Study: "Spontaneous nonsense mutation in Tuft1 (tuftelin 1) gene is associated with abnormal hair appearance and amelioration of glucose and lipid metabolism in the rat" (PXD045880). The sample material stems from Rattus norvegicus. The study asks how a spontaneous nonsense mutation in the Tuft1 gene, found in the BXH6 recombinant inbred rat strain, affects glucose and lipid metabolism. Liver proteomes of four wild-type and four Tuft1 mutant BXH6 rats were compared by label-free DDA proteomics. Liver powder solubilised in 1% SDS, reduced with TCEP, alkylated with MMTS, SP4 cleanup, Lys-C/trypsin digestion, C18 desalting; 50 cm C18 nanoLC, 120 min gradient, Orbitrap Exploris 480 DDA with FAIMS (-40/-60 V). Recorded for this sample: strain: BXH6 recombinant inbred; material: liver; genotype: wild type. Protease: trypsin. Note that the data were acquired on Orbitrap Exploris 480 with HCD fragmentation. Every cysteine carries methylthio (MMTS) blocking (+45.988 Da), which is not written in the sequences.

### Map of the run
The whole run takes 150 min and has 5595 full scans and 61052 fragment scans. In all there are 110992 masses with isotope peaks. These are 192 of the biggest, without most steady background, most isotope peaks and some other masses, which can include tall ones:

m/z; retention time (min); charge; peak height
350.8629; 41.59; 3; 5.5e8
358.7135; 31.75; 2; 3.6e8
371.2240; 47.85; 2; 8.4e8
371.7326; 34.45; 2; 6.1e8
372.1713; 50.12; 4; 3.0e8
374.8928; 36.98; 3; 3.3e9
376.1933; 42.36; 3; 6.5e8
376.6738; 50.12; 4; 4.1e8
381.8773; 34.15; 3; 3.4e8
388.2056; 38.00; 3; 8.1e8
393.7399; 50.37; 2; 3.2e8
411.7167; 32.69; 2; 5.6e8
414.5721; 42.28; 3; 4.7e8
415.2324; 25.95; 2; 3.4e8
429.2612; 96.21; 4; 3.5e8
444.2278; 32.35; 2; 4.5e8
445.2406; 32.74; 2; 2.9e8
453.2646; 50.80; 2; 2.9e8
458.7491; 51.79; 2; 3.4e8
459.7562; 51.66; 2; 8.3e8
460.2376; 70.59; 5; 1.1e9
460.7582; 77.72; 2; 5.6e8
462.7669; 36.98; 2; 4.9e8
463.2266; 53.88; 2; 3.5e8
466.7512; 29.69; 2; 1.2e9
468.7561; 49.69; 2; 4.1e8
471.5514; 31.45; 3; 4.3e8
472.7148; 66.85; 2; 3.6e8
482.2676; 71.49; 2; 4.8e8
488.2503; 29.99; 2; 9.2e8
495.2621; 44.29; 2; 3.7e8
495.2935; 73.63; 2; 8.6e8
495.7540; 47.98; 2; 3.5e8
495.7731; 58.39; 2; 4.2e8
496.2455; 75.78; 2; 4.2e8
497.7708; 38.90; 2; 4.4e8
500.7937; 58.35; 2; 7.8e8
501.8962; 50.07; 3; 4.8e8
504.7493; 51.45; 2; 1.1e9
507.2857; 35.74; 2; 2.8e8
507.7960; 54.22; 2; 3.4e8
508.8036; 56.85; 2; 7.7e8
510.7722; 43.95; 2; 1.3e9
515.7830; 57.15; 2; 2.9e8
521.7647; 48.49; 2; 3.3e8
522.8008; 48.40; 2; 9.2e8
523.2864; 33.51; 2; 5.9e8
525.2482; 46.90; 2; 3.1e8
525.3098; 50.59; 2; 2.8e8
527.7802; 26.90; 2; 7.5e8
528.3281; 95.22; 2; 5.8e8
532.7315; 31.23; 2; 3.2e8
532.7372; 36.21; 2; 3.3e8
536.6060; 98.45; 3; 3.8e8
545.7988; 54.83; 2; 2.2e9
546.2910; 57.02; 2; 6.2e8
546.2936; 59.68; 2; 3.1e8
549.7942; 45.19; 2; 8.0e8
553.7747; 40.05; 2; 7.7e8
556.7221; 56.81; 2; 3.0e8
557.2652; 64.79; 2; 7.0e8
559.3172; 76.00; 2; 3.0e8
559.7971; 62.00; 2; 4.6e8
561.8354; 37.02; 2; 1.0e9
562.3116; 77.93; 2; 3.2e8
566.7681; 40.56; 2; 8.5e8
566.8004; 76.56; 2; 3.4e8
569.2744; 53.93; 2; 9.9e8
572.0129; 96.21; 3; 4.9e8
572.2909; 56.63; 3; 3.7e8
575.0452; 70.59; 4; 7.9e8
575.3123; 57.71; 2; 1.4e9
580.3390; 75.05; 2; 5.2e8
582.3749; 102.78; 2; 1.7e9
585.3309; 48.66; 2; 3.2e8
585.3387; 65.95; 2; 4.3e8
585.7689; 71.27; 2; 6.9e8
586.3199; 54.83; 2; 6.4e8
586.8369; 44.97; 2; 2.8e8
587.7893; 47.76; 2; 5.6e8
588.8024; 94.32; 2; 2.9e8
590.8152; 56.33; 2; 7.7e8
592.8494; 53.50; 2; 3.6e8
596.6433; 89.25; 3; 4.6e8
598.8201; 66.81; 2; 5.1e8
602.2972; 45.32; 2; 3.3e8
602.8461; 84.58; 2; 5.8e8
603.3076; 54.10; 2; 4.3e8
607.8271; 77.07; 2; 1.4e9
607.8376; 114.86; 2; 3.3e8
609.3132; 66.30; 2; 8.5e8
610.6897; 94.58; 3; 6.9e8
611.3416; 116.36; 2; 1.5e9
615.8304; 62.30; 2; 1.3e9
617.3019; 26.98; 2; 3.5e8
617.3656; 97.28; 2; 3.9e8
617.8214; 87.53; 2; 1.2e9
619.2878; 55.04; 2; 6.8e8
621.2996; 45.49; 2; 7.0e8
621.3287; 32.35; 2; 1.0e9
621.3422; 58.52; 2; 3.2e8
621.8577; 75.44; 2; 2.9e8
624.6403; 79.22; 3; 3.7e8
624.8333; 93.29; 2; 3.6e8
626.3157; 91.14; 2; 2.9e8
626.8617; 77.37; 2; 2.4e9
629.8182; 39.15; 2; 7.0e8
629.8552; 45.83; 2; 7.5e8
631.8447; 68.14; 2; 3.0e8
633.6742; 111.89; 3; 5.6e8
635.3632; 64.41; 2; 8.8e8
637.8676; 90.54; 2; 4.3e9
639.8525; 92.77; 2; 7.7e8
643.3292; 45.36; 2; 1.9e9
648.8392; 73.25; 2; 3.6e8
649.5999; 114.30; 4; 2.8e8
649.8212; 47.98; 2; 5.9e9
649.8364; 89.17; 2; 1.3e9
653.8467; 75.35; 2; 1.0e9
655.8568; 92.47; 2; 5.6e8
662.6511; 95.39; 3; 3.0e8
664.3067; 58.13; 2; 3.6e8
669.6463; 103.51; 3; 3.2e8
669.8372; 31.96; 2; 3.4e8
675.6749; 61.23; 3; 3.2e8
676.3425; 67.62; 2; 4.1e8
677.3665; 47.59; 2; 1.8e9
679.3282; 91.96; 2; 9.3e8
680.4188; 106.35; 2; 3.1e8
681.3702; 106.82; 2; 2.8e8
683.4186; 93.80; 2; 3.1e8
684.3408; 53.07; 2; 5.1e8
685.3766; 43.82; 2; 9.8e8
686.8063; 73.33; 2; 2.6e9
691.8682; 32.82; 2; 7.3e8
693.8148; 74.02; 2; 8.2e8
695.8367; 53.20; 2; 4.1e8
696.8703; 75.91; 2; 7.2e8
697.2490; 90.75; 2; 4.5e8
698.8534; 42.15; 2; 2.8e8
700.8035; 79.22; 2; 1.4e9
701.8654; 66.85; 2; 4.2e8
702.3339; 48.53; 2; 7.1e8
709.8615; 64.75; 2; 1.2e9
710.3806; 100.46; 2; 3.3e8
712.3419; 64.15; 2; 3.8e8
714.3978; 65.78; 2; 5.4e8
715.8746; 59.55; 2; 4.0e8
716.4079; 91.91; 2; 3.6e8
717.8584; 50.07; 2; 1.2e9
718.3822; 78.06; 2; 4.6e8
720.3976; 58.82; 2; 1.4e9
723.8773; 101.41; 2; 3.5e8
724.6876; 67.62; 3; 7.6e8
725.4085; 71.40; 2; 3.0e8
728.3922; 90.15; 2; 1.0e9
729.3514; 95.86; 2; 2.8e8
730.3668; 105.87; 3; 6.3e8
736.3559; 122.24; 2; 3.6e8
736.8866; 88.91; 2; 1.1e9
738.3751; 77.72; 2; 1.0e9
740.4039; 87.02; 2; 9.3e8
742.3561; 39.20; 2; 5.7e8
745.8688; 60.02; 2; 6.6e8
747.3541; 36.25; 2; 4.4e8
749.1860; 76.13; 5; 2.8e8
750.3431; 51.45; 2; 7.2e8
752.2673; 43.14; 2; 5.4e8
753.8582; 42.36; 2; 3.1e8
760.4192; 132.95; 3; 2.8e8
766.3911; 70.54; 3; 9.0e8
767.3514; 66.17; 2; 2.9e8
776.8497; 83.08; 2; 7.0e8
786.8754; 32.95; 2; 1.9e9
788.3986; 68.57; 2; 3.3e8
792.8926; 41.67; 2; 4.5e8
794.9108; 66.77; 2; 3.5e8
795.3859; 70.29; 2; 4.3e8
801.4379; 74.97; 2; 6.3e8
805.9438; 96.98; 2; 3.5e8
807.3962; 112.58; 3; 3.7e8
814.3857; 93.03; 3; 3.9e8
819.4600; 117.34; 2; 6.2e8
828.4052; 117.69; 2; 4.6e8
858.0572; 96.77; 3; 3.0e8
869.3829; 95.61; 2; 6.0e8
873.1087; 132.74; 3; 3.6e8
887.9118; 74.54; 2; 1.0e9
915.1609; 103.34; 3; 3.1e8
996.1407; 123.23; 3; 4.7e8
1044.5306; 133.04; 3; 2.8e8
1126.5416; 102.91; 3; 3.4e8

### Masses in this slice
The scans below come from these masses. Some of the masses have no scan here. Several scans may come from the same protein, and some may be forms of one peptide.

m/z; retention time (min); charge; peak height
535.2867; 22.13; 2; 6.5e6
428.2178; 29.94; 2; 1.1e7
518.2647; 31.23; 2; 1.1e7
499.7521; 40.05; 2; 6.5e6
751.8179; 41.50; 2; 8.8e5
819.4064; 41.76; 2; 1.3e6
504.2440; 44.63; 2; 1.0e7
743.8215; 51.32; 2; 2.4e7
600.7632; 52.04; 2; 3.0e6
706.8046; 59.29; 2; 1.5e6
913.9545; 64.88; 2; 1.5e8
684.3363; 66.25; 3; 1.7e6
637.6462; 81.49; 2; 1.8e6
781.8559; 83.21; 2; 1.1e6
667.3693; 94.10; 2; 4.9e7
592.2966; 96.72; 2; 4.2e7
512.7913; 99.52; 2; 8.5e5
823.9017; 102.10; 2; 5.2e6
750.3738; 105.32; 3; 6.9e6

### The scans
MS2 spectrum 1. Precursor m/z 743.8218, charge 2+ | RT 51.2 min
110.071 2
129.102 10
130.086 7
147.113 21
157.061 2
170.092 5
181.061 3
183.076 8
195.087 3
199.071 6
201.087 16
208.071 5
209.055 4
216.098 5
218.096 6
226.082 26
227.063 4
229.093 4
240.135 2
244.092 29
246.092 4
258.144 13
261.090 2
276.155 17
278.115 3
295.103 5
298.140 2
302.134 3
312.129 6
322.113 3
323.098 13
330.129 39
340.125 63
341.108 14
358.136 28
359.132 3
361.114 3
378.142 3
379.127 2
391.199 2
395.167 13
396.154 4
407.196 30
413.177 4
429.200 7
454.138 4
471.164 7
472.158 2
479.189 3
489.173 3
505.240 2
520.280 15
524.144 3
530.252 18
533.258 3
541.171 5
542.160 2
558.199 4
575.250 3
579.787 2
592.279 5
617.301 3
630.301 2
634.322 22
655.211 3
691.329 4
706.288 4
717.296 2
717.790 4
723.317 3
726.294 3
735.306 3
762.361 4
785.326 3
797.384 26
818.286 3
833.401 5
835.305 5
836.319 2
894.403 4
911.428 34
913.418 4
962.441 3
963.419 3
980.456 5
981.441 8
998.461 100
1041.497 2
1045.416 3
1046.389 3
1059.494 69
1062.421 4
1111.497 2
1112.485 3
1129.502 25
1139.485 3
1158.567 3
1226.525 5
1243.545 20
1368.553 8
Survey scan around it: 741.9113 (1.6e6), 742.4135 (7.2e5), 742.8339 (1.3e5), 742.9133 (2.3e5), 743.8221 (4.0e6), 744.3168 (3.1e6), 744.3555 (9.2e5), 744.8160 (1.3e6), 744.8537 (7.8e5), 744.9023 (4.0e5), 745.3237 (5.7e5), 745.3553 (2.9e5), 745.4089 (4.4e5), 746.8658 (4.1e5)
Ranked matches:
1. ENNMSNYNLMEK (almost certain, 99%)
Source protein: Sulfotransferase 2A6 (Sult2a6, P22789)
Assigned peaks: 129.102: y1-H2O, 130.086: y1-NH3, 147.113: y1, 216.098: a2, 218.096: internal-NM-CO, 226.082: b2-H2O, 227.063: b2-NH3, 229.093: internal-NN, 244.092: b2, 246.092: internal-NM, 258.144: y2-H2O, 261.090: internal-ME, 276.155: y2, 278.115: internal-NY, 340.125: b3-H2O, 341.108: b3-NH3, 358.136: b3, 391.199: internal-YNL, 407.196: y3, 471.164: b4-H2O, 479.189: internal-SNYN, 489.173: b4, 505.240: internal-NYNL, 520.280: y4, 558.199: b5-H2O, 617.301: y5-NH3, 634.322: y5, 735.306: p-NH3(2+), 797.384: y6, 835.305: b7-H2O, 894.403: y7-NH3, 911.428: y7, 980.456: y8-H2O, 981.441: y8-NH3, 998.461: y8, 1062.421: b9-H2O, 1111.497: y9-H2O, 1112.485: y9-NH3, 1129.502: y9, 1226.525: y10-NH3, 1243.545: y10

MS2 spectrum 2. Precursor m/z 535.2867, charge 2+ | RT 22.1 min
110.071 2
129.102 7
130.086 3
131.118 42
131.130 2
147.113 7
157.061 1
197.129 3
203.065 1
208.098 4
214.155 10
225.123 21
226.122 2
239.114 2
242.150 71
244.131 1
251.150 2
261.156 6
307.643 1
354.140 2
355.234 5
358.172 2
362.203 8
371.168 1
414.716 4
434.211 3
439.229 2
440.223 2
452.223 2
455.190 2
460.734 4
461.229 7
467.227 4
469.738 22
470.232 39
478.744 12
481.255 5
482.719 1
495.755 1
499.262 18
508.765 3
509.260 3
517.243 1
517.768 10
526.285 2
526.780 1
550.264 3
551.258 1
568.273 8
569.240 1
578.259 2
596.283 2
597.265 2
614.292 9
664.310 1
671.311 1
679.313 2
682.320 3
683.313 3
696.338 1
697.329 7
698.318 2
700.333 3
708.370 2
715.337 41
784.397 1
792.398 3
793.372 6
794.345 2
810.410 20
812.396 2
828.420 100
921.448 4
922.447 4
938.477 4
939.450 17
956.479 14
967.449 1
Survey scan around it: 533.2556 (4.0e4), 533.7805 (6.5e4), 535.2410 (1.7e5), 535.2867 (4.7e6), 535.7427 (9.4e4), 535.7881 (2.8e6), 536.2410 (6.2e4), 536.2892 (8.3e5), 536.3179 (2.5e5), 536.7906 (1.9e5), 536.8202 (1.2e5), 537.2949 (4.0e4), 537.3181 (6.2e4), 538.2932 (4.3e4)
Ranked matches:
1. IQLTDHTNK (almost certain, 99%)
Source protein: Dipeptidyl peptidase 4 (Dpp4, P14740)
Assigned peaks: 110.071: imm(H), 129.102: y1-H2O, 130.086: y1-NH3, 147.113: y1, 214.155: a2, 225.123: b2-NH3, 239.114: internal-HT, 242.150: b2, 244.131: y2-NH3, 261.156: y2, 354.140: internal-TDH, 355.234: b3, 358.172: y6(2+), 362.203: y3, 414.716: y7(2+), 455.190: internal-TDHT, 467.227: internal-LTDH, 469.738: y8-H2O(2+), 470.232: y8-NH3(2+), 478.744: y8(2+), 481.255: y4-H2O, 499.262: y4, 526.285: p-H2O(2+), 596.283: y5-H2O, 597.265: y5-NH3, 614.292: y5, 697.329: y6-H2O, 708.370: b6, 715.337: y6, 810.410: y7-H2O, 828.420: y7, 938.477: y8-H2O, 939.450: y8-NH3, 956.479: y8

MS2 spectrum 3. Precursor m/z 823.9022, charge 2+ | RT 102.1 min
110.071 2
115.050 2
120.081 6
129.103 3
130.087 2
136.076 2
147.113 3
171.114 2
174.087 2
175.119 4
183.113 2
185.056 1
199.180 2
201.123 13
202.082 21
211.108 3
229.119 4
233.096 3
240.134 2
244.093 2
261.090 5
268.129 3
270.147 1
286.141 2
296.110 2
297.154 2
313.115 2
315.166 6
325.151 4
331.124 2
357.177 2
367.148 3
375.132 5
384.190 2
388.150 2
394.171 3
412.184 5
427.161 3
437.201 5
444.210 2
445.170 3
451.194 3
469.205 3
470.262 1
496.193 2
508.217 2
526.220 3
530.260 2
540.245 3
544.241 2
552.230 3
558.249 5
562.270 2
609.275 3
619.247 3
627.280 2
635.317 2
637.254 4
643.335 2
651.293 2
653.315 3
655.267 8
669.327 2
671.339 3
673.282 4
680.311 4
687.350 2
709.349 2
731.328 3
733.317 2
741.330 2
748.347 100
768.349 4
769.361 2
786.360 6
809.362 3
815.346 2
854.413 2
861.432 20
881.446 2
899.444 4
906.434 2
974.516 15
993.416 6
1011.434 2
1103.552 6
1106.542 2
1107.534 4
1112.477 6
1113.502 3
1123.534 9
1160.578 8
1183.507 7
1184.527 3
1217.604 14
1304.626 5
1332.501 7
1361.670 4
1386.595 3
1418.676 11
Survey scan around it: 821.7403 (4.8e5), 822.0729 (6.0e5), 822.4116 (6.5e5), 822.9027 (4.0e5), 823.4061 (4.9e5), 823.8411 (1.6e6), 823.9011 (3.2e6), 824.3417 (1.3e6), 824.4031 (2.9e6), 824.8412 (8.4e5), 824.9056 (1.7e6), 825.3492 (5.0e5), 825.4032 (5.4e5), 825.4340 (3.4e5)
Ranked matches:
1. EVGGSGGELIPVDCLR (almost certain, 99%)
Source protein: Gasdermin domain containing 1 (Predicted), isoform CRA_a (Gsdmd, A6HS22)
Assigned peaks: 115.050: internal-GG, 175.119: y1, 201.123: a2, 202.082: internal-GGS, 211.108: b2-H2O, 229.119: b2, 244.093: internal-GGE, 268.129: b3-H2O, 286.141: b3, 325.151: b4-H2O, 331.124: internal-SGGE, 357.177: internal-GGEL, 412.184: b5-H2O, 437.201: y3, 469.205: b6-H2O, 526.220: b7-H2O, 544.241: b7, 552.230: y4, 651.293: y5, 655.267: b8-H2O, 673.282: b8, 731.328: y6-NH3, 748.347: y6, 768.349: b9-H2O, 786.360: b9, 861.432: y7, 881.446: b10-H2O, 899.444: b10, 974.516: y8, 1103.552: y9, 1160.578: y10, 1217.604: y11, 1304.626: y12, 1361.670: y13, 1418.676: y14

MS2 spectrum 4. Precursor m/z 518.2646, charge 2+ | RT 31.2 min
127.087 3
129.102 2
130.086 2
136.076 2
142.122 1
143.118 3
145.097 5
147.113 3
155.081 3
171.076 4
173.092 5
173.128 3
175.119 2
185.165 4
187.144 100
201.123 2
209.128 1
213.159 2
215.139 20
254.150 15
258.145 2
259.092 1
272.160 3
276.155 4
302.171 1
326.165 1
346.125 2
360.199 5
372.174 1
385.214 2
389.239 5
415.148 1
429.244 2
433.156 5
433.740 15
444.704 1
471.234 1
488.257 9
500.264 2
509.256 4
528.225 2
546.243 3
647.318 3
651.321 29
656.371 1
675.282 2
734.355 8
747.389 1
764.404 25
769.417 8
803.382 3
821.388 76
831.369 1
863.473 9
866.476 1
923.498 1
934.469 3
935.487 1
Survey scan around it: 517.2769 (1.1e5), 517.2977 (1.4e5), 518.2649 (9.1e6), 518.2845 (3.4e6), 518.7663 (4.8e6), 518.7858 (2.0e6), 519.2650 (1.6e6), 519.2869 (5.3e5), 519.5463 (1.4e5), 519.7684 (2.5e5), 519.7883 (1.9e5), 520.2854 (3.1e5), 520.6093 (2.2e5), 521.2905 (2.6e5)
Ranked matches:
1. TLSSEELEK (almost certain, 99%)
Source protein: Kynurenine formamidase (Afmid, M0RC77)
Assigned peaks: 129.102: y1-H2O, 130.086: y1-NH3, 147.113: y1, 173.128: internal-LS-CO, 187.144: a2, 201.123: internal-LS, 215.139: b2, 258.145: y2-H2O, 259.092: internal-EE, 276.155: y2, 302.171: b3, 346.125: internal-SEE, 372.174: internal-EEL, 389.239: y3, 433.156: internal-SSEE, 509.256: p-H2O(2+), 647.318: y5, 734.355: y6, 803.382: y7-H2O, 821.388: y7, 934.469: y8

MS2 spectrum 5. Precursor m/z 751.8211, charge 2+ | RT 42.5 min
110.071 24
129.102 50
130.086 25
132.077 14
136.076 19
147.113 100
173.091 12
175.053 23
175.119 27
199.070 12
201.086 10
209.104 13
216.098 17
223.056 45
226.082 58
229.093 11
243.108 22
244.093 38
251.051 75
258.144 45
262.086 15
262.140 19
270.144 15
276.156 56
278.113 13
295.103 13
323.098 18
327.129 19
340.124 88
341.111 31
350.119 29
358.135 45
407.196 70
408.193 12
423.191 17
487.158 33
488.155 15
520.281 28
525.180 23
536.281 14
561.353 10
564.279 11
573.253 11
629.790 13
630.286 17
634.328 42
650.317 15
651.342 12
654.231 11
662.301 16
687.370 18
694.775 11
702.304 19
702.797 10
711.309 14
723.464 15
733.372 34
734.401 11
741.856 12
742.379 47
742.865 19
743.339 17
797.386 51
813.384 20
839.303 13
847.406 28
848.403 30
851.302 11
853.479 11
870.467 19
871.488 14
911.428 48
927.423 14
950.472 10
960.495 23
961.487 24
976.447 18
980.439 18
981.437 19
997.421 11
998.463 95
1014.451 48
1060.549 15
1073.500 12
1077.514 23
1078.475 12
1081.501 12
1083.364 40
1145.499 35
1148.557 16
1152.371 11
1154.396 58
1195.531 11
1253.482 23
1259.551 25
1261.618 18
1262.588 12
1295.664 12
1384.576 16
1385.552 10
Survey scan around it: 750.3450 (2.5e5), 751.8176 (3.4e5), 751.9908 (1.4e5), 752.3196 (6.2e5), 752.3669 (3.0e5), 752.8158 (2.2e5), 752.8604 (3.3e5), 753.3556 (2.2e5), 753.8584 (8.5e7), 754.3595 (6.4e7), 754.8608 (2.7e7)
Compared with scan 1, this peptide measures about 16.00 Da heavier. Recurring here: scan 1's y1, y2, y3, y4, y5, y6, y7 and y8. Shifted by that mass: scan 1's y9 to 1145.499, y10 to 1259.551.
Ranked matches:
1. ENNM(+15.99)SNYNLMEK (almost certain, 99%)
Source protein: Sulfotransferase 2A6 (Sult2a6, P22789)
Assigned peaks: 129.102: y1-H2O, 130.086: y1-NH3, 136.076: imm(Y), 147.113: y1, 216.098: a2, 226.082: b2-H2O, 229.093: internal-NN, 244.093: b2, 258.144: y2-H2O, 262.086: internal-NM(+15.99), 276.156: y2, 278.113: internal-NY, 340.124: b3-H2O, 341.111: b3-NH3, 358.135: b3, 407.196: y3, 487.158: b4-H2O, 520.281: y4, 573.253: y9(2+), 634.328: y5, 797.386: y6, 851.302: b7-H2O, 911.428: y7, 981.437: y8-NH3, 998.463: y8, 1081.501: y9-CH4SO, 1145.499: y9, 1259.551: y10
Probably co-isolated: TCVADENAENCDK (2+, m/z 752.27): 251.051: b2, 262.140: y2, 350.119: b3, 525.180: y4, 839.303: y7, 1253.482: y11

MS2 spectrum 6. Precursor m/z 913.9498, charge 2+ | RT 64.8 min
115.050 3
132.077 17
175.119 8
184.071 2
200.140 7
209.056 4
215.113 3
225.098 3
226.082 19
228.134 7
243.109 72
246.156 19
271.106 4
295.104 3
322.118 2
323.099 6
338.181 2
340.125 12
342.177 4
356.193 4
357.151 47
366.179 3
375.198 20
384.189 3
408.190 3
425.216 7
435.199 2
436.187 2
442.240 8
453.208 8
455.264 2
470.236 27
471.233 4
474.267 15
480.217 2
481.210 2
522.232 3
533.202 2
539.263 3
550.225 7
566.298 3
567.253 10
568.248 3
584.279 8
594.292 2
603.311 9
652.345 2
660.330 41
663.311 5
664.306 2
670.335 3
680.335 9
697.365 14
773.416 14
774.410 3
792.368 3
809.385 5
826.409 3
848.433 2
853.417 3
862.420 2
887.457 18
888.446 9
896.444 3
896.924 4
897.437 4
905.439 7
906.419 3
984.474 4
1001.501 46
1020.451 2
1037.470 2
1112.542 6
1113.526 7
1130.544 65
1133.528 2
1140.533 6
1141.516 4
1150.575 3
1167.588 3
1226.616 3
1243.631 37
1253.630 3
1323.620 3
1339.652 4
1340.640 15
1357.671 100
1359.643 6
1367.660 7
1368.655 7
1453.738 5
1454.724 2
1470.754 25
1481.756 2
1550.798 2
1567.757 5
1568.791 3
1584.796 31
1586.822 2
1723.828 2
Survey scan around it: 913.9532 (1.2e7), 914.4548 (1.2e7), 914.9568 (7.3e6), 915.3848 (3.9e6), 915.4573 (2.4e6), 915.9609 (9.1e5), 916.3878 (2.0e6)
Ranked matches:
1. NQNINLENNLGEVEAR (almost certain, 99%)
Source protein: Keratin, type I cytoskeletal 18 (Krt18, Q5BJY9) (or a close relative)
Assigned peaks: 175.119: y1, 200.140: internal-NI-CO, 215.113: a2, 225.098: b2-H2O, 226.082: b2-NH3, 228.134: internal-NI, 243.109: b2, 246.156: y2, 340.125: b3-NH3, 342.177: internal-NIN, 356.193: internal-QNI, 357.151: b3, 375.198: y3, 442.240: a4, 453.208: b4-NH3, 455.264: internal-NINL, 470.236: b4, 474.267: y4, 567.253: b5-NH3, 584.279: b5, 603.311: y5, 660.330: y6, 670.335: y12-H2O(2+), 680.335: b6-NH3, 697.365: b6, 773.416: y7, 809.385: b7-NH3, 826.409: b7, 887.457: y8, 905.439: p-NH3(2+), 984.474: y9-NH3, 1001.501: y9, 1037.470: b9-NH3, 1112.542: y10-H2O, 1113.526: y10-NH3, 1130.544: y10, 1243.631: y11, 1339.652: y12-H2O, 1340.640: y12-NH3, 1357.671: y12, 1453.738: y13-NH3, 1470.754: y13, 1567.757: y14-NH3, 1584.796: y14

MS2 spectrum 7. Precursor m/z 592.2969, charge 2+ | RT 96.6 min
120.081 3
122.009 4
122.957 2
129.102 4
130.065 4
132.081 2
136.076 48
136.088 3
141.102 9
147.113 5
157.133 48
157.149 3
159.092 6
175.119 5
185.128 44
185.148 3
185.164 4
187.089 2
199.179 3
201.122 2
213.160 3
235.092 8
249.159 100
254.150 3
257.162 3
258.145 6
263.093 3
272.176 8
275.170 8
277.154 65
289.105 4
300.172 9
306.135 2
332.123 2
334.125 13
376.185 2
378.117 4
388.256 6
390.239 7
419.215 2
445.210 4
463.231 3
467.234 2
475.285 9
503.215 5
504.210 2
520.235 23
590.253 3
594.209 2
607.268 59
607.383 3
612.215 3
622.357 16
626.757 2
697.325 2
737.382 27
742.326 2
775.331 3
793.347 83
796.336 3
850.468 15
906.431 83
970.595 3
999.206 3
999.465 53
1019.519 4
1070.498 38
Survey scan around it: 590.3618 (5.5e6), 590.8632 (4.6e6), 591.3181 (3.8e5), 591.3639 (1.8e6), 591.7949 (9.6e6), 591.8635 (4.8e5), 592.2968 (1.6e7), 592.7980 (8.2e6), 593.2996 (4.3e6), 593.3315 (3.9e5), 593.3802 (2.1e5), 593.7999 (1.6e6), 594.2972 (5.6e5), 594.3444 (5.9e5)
Ranked matches:
1. IACLDFSLQK (almost certain, 99%)
Source protein: T-complex protein 1 subunit alpha (Tcp1, P28480)
Assigned peaks: 120.081: imm(F), 129.102: y1-H2O, 147.113: y1, 157.133: a2, 185.128: b2, 257.162: y2-H2O, 258.145: y2-NH3, 275.170: y2, 306.135: a3, 334.125: b3, 376.185: internal-LDF, 378.117: internal-CLD, 388.256: y3, 475.285: y4, 622.357: y5, 737.382: y6, 796.336: b7, 850.468: y7, 999.465: y8, 1070.498: y9

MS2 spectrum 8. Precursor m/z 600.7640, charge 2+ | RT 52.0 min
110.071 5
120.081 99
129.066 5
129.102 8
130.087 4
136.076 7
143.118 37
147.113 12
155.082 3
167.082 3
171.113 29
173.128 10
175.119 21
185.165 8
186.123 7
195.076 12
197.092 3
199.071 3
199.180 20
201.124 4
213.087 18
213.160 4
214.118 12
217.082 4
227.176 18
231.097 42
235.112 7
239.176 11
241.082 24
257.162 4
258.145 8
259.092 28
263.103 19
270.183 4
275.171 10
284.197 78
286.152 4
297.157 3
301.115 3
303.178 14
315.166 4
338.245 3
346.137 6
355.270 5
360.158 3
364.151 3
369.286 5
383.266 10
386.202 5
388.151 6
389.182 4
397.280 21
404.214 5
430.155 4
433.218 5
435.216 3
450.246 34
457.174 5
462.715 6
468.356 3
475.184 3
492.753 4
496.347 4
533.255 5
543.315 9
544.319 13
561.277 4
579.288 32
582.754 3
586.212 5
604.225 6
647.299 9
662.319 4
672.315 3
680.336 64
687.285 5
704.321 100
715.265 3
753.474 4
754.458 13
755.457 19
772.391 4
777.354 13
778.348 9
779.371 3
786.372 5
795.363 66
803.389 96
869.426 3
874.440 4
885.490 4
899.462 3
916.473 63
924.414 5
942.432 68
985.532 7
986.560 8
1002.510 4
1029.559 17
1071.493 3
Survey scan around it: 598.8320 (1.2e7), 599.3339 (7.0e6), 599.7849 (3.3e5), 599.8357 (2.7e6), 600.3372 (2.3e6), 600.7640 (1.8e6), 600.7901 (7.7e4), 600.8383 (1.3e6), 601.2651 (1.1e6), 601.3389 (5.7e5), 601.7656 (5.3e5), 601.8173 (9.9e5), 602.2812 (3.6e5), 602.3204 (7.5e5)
Ranked matches:
1. EEFDTEFQR (almost certain, 99%)
Source protein: Selenoprotein O (Selenoo, B2GVA1)
Assigned peaks: 120.081: imm(F), 175.119: y1, 231.097: a2, 241.082: b2-H2O, 259.092: b2, 286.152: y2-NH3, 303.178: y2, 346.137: internal-FDT-H2O, 364.151: internal-FDT, 388.151: b3-H2O, 389.182: y6-H2O(2+), 433.218: y3-NH3, 450.246: y3, 462.715: y7-H2O(2+), 561.277: y4-H2O, 579.288: y4, 604.225: b5-H2O, 662.319: y5-H2O, 680.336: y5, 777.354: y6-H2O, 795.363: y6, 924.414: y7-H2O, 942.432: y7

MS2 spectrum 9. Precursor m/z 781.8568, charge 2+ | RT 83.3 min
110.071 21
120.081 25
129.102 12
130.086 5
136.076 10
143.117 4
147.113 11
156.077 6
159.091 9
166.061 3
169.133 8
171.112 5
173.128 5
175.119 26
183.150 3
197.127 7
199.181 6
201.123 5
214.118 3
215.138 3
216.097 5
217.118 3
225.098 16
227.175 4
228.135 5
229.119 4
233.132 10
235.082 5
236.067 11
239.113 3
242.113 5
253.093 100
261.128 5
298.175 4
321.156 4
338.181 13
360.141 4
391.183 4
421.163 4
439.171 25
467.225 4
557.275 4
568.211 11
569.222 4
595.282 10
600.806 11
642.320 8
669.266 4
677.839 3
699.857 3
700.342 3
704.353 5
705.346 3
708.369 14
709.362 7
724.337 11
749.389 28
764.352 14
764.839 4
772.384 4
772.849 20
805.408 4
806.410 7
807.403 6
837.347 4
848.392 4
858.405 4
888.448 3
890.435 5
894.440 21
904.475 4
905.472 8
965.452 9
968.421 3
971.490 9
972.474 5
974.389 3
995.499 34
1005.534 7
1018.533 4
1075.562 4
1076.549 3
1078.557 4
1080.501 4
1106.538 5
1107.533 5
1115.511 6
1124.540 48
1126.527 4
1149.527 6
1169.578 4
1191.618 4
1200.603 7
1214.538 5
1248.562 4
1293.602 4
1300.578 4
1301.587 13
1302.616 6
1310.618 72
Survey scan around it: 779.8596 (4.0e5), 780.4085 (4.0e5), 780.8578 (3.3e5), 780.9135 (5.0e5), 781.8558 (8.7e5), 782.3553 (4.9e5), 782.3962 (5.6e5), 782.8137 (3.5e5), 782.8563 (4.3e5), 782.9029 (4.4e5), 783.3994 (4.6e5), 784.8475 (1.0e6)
Ranked matches:
1. DHWETWLQEYR (almost certain, 99%)
Source protein: Selenoprotein O (Selenoo, B2GVA1)
Assigned peaks: 110.071: imm(H), 136.076: imm(Y), 159.091: imm(W), 175.119: y1, 225.098: a2, 235.082: b2-H2O, 253.093: b2, 321.156: y2-NH3, 338.181: y2, 421.163: b3-H2O, 439.171: b3, 467.225: y3, 568.211: b4, 595.282: y4, 669.266: b5, 708.369: y5, 724.337: y10(2+), 772.849: p-H2O(2+), 837.347: b6-H2O, 894.440: y6, 968.421: b7, 995.499: y7, 1106.538: y8-H2O, 1107.533: y8-H2O M+1, 1124.540: y8, 1293.602: y9-NH3, 1310.618: y9
Probably co-isolated: LGEWAVVTGGTDGIGK (2+, m/z 780.41): 147.113: y1, 171.112: b2, 557.275: b5, 704.353: y8, 805.408: y9, 904.475: y10

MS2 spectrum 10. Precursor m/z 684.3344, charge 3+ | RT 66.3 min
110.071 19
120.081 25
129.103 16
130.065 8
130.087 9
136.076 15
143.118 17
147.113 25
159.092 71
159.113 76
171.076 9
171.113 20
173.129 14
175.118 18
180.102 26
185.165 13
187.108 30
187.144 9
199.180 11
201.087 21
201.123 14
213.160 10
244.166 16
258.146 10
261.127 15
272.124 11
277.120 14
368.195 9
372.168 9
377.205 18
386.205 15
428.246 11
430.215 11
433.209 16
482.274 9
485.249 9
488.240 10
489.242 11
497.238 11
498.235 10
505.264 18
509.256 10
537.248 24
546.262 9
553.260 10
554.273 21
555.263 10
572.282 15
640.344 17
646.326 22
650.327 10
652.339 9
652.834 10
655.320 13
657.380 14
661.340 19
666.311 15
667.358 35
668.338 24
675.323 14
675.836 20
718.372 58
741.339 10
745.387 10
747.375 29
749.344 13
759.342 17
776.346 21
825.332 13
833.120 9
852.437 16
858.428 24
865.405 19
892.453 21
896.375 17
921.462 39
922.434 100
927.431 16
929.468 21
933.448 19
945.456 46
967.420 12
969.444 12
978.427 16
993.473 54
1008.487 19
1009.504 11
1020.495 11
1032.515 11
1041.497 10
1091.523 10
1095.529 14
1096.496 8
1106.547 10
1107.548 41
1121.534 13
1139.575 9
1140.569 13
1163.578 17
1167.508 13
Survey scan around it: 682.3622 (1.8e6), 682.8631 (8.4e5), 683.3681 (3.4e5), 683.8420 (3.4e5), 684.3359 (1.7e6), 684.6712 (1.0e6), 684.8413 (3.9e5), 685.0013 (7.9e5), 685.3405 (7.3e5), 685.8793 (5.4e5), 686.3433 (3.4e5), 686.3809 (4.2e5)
Ranked matches:
1. SVWGGSVGSAGLAGM(+15.99)GGVQTEK (almost certain, 99%)
Source protein: Keratin, type I cytoskeletal 18 (Krt18, Q5BJY9) (or a close relative)
Assigned peaks: 129.103: y1-H2O, 130.087: y1-NH3, 147.113: y1, 159.092: imm(W), 159.113: a2, 180.102: y3-H2O(2+), 187.108: b2, 258.146: y2-H2O, 377.205: y3, 386.205: internal-GVQT, 430.215: b4, 433.209: y8(2+), 488.240: y4-NH3, 497.238: y10(2+), 505.264: y4, 655.320: b7-H2O, 661.340: y6, 718.372: y7, 858.428: y9-CH4SO, 865.405: y8, 922.434: y9, 927.431: b11-H2O, 929.468: y10-CH4SO, 945.456: b11, 993.473: y10, 1106.547: y11, 1163.578: y12

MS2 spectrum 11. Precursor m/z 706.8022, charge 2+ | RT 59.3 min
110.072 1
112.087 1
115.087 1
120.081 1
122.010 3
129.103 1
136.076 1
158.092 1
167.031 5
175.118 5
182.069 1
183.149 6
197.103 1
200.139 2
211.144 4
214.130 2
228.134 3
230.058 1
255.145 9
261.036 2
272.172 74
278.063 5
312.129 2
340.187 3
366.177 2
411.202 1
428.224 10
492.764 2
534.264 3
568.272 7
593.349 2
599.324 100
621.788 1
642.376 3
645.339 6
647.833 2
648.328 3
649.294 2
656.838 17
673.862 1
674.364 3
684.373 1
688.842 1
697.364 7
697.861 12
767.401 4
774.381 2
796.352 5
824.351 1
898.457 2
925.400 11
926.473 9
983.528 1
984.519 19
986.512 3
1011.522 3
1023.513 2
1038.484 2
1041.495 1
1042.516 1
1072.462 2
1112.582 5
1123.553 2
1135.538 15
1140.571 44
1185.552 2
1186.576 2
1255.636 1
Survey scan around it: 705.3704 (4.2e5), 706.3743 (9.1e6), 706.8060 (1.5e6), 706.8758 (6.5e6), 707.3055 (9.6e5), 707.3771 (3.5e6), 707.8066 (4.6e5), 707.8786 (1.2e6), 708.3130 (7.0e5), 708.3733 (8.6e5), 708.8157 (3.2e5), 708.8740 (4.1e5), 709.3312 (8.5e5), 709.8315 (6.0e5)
Ranked matches:
1. CQPIEFDSTGNR (highly likely, 90%)
Source protein: Integrin subunit alpha V (Itgav, F1LZX9)
Assigned peaks: 112.087: imm(R-NH3), 120.081: imm(F), 122.010: a1, 158.092: y1-NH3, 175.118: y1, 261.036: b2-NH3, 278.063: b2, 534.264: y5, 568.272: y10(2+), 649.294: y6, 796.352: y7, 925.400: y8, 1038.484: y9, 1135.538: y10

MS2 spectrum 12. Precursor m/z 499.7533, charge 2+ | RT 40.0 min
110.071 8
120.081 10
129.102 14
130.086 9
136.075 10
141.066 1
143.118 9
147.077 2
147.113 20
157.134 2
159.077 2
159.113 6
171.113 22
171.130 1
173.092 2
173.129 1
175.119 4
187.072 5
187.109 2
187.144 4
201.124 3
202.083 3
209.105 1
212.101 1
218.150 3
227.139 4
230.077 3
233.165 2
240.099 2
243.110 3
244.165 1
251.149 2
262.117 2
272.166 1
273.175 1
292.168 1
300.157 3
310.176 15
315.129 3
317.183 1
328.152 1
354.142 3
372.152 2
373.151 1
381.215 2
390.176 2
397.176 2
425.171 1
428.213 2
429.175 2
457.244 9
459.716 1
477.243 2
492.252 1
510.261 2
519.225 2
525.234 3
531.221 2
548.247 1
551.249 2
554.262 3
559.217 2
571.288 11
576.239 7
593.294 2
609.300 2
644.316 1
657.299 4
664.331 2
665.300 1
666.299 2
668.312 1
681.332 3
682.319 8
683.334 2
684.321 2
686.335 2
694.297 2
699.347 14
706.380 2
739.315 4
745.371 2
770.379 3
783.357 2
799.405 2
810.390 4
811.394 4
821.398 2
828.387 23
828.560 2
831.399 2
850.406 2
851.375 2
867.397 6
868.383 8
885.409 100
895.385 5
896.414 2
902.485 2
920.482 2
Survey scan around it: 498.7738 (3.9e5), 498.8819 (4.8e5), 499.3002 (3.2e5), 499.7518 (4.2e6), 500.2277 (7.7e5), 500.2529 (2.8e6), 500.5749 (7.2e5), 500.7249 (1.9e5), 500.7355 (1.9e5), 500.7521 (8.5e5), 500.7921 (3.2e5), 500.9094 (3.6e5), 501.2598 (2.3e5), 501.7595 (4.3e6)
Ranked matches:
1. LGEQNFYK (almost certain, 99%)
Source protein: Collagen alpha-2(VI) chain (Col6a2, A6JKC0)
Assigned peaks: 120.081: imm(F), 129.102: y1-H2O, 130.086: y1-NH3, 136.075: imm(Y), 143.118: a2, 147.113: y1, 159.077: internal-GE-CO, 171.113: b2, 187.072: internal-GE, 243.110: internal-QN, 262.117: internal-NF, 292.168: y2-H2O, 300.157: b3, 310.176: y2, 315.129: internal-GEQ, 354.142: internal-EQN-H2O, 372.152: internal-EQN, 390.176: internal-QNF, 428.213: b4, 429.175: internal-GEQN, 457.244: y3, 525.234: b5-NH3, 554.262: y4-NH3, 571.288: y4, 682.319: y5-NH3, 699.347: y5, 828.387: y6, 867.397: y7-H2O, 868.383: y7-NH3, 885.409: y7

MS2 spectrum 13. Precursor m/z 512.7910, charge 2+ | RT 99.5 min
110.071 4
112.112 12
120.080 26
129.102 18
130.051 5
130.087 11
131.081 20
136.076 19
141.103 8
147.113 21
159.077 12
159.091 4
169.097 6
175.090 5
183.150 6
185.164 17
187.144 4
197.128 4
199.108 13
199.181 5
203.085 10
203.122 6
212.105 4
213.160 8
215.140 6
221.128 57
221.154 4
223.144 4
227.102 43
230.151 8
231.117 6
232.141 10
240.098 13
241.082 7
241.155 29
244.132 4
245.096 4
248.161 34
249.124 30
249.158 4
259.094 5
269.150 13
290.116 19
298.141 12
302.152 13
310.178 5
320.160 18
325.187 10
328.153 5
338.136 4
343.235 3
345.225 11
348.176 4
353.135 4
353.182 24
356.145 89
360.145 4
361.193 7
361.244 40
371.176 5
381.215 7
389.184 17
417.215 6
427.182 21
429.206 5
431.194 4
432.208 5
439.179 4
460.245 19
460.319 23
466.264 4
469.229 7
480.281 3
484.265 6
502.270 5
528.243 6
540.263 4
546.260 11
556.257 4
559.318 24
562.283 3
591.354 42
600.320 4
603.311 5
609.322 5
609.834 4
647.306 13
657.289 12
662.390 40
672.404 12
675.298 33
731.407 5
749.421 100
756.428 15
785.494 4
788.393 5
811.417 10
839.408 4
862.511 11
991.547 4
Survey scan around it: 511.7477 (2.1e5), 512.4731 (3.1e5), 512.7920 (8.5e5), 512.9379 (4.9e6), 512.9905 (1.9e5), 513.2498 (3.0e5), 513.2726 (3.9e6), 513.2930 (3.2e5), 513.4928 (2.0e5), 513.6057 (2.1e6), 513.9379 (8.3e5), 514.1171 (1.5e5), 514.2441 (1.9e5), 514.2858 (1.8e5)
Ranked matches:
1. (-17.03)-QQLLVDIGR (highly likely, 90%)
Source protein: Gasdermin domain containing 1 (Predicted), isoform CRA_a (Gsdmd, A6HS22)
Assigned peaks: 212.105: a2, 232.141: y2, 240.098: b2, 325.187: a3, 345.225: y3, 353.182: b3, 466.264: b4, 559.318: y5, 672.404: y6, 785.494: y7
Probably co-isolated: TFAPEEISAMVLTK (3+, m/z 512.94): 147.113: y1, 248.161: y2, 249.124: b2, 320.160: b3, 361.244: y3, 417.215: b4, 546.260: b5, 591.354: y5, 662.390: y6, 675.298: b6, 749.421: y7, 862.511: y8, 991.547: y9

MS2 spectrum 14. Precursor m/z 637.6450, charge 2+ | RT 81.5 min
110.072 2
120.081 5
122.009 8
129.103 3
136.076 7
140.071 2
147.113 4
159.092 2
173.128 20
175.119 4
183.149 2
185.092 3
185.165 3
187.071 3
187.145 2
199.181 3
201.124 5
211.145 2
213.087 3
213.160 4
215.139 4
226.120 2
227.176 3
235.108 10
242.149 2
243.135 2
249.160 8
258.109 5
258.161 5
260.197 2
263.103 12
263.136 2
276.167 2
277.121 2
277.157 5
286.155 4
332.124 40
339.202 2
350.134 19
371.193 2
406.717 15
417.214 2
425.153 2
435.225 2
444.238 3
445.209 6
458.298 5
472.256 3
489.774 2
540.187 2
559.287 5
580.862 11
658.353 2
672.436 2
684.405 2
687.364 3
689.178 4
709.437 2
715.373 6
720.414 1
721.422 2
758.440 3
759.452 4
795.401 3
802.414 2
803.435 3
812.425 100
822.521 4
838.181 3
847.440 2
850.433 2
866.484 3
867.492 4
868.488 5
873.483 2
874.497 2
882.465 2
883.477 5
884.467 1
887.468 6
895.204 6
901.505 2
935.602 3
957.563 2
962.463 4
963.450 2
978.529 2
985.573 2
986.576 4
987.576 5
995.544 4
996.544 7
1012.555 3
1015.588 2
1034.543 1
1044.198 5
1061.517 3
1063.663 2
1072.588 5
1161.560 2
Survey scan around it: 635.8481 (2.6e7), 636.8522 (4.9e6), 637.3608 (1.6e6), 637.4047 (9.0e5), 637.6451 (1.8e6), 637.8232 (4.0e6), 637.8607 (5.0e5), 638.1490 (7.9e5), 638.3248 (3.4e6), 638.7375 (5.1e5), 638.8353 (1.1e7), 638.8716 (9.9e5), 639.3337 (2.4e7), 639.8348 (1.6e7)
Ranked matches:
1. ETCGCCDCEK (highly likely, 90%)
Source protein: Collagen alpha-2(VI) chain (Col6a2, A6JKC0)
Assigned peaks: 129.103: y1-H2O, 147.113: y1, 213.087: b2-H2O, 425.153: y3, 540.187: y4, 689.178: y5, 838.181: y6, 895.204: y7, 1044.198: y8
Probably co-isolated: DFSIPGVSPAER (2+, m/z 637.82): 175.119: y1, 263.103: b2, 350.134: b3, 472.256: y4, 559.287: y5, 658.353: y6, 715.373: y7

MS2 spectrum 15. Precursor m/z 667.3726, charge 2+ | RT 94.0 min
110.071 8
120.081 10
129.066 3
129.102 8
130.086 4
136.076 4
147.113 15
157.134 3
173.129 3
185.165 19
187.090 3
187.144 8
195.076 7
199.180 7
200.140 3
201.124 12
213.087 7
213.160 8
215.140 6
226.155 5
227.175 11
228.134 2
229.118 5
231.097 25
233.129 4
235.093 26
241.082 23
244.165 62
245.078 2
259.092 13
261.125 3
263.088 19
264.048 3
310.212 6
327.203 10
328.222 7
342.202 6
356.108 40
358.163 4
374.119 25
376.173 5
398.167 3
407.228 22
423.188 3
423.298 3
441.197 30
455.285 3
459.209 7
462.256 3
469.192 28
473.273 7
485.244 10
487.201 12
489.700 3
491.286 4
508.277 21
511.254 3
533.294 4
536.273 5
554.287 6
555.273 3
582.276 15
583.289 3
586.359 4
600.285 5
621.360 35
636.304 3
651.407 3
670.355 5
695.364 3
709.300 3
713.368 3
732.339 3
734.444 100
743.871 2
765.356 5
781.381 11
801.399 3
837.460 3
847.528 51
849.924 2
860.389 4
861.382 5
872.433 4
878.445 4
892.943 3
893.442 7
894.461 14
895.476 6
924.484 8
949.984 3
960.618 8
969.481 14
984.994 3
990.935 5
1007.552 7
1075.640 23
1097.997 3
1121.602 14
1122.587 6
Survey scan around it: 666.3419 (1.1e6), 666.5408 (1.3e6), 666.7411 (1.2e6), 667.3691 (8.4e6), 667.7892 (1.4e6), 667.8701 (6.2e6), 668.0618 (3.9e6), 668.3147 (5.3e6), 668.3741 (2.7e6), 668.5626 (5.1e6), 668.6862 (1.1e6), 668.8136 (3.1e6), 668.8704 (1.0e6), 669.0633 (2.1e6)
Ranked matches:
1. EEDLILLTYPK (more likely than not, 65%)
2. EEDLIILTYPK (less likely, 25%)
Mass alone cannot separate the I and L versions.
Source protein: Sulfotransferase 2A6 (Sult2a6, P22789)
Assigned peaks, taking the likeliest candidate: 129.102: y1-H2O, 130.086: y1-NH3, 136.076: imm(Y), 147.113: y1, 187.144: internal-LT-CO, 199.180: internal-LI-CO, 201.124: internal-DL-CO, 215.140: internal-LT, 226.155: y2-H2O, 227.175: internal-LI, 229.118: internal-DL, 231.097: a2, 233.129: internal-YP-CO, 241.082: b2-H2O, 244.165: y2, 245.078: internal-ED, 259.092: b2, 261.125: internal-YP, 310.212: internal-LLT-H2O, 328.222: internal-LLT, 342.202: internal-DLI, 356.108: b3-H2O, 358.163: internal-EDL, 374.119: b3, 407.228: y3, 455.285: internal-DLIL, 459.209: a4, 469.192: b4-H2O, 487.201: b4, 491.286: internal-LLTY, 508.277: y4, 582.276: b5-H2O, 600.285: b5, 621.360: y5, 695.364: b6-H2O, 713.368: b6, 734.444: y6, 847.528: y7, 960.618: y8, 1075.640: y9

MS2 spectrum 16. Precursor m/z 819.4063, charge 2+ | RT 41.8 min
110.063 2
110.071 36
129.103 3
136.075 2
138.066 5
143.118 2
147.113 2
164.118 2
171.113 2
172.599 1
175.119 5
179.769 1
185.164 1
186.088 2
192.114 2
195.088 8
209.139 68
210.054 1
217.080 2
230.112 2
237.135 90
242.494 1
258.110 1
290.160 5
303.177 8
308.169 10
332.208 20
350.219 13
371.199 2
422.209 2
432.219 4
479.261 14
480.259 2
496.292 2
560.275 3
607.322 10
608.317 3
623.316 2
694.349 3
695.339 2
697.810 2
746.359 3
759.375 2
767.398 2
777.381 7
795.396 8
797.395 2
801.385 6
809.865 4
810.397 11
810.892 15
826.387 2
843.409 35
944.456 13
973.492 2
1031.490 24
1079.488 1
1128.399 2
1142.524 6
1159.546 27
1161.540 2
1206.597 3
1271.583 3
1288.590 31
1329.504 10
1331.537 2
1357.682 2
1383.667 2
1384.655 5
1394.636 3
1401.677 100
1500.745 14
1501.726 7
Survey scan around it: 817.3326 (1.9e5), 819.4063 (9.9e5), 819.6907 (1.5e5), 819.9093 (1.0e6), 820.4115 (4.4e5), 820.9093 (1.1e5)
Ranked matches:
1. HVLEQSTPWQEQR (almost certain, 99%)
Source protein: Gasdermin domain containing 1 (Predicted), isoform CRA_a (Gsdmd, A6HS22)
Assigned peaks: 110.071: imm(H), 175.119: y1, 209.139: a2, 230.112: internal-EQ-CO, 237.135: b2, 258.110: internal-EQ, 303.177: y2, 332.208: b3-H2O, 350.219: b3, 422.209: y6(2+), 432.219: y3, 479.261: b4, 560.275: y4, 607.322: b5, 694.349: b6, 746.359: y5, 777.381: b7-H2O, 795.396: b7, 810.397: p-H2O(2+), 810.892: p-NH3(2+), 826.387: y6-NH3, 843.409: y6, 944.456: y7, 1031.490: y8, 1142.524: y9-NH3, 1159.546: y9, 1206.597: b10, 1288.590: y10, 1383.667: y11-H2O, 1384.655: y11-NH3, 1401.677: y11, 1500.745: y12

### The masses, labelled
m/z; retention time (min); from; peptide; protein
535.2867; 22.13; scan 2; IQLTDHTNK; Dpp4
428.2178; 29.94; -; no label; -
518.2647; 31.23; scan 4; TLSSEELEK; Afmid
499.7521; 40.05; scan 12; LGEQNFYK; Col6a2
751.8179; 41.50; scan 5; ENNM(+15.99)SNYNLMEK; Sult2a6
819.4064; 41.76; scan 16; HVLEQSTPWQEQR; Gsdmd
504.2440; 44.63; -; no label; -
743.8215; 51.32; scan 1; ENNMSNYNLMEK; Sult2a6
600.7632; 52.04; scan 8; EEFDTEFQR; Selenoo
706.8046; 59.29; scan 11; CQPIEFDSTGNR; Itgav
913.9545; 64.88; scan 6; NQNINLENNLGEVEAR; Krt18 (or a close relative)
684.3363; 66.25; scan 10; SVWGGSVGSAGLAGM(+15.99)GGVQTEK; Krt18 (or a close relative)
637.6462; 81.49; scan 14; ETCGCCDCEK; Col6a2
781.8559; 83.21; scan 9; DHWETWLQEYR; Selenoo
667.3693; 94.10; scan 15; EEDLILLTYPK (I or L uncertain); Sult2a6
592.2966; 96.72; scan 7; IACLDFSLQK; Tcp1
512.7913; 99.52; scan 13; (-17.03)-QQLLVDIGR; Gsdmd
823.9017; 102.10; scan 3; EVGGSGGELIPVDCLR; Gsdmd
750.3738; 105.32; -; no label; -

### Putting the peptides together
- Scans 1, 5 and 15: 2 peptides of Sulfotransferase 2A6 (Sult2a6, P22789). These scans cover residues 33-43 and 224-235 of its 284 residues.
- Scans 3, 13 and 16: 3 peptides of Gasdermin domain containing 1 (Predicted), isoform CRA_a (Gsdmd, A6HS22). These scans cover residues 15-30, 312-320 and 411-423 of its 488 residues.
- Scans 6 and 10: 2 peptides of Keratin, type I cytoskeletal 18 (Krt18, Q5BJY9). These scans cover residues 52-73 and 308-323 of its 423 residues.
- Scans 8 and 9: 2 peptides of Selenoprotein O (Selenoo, B2GVA1). These scans cover residues 411-419 and 553-563 of its 666 residues.
- Scans 12 and 14: 2 peptides of Collagen alpha-2(VI) chain (Col6a2, A6JKC0). These scans cover residues 608-617 and 852-859 of its 1027 residues.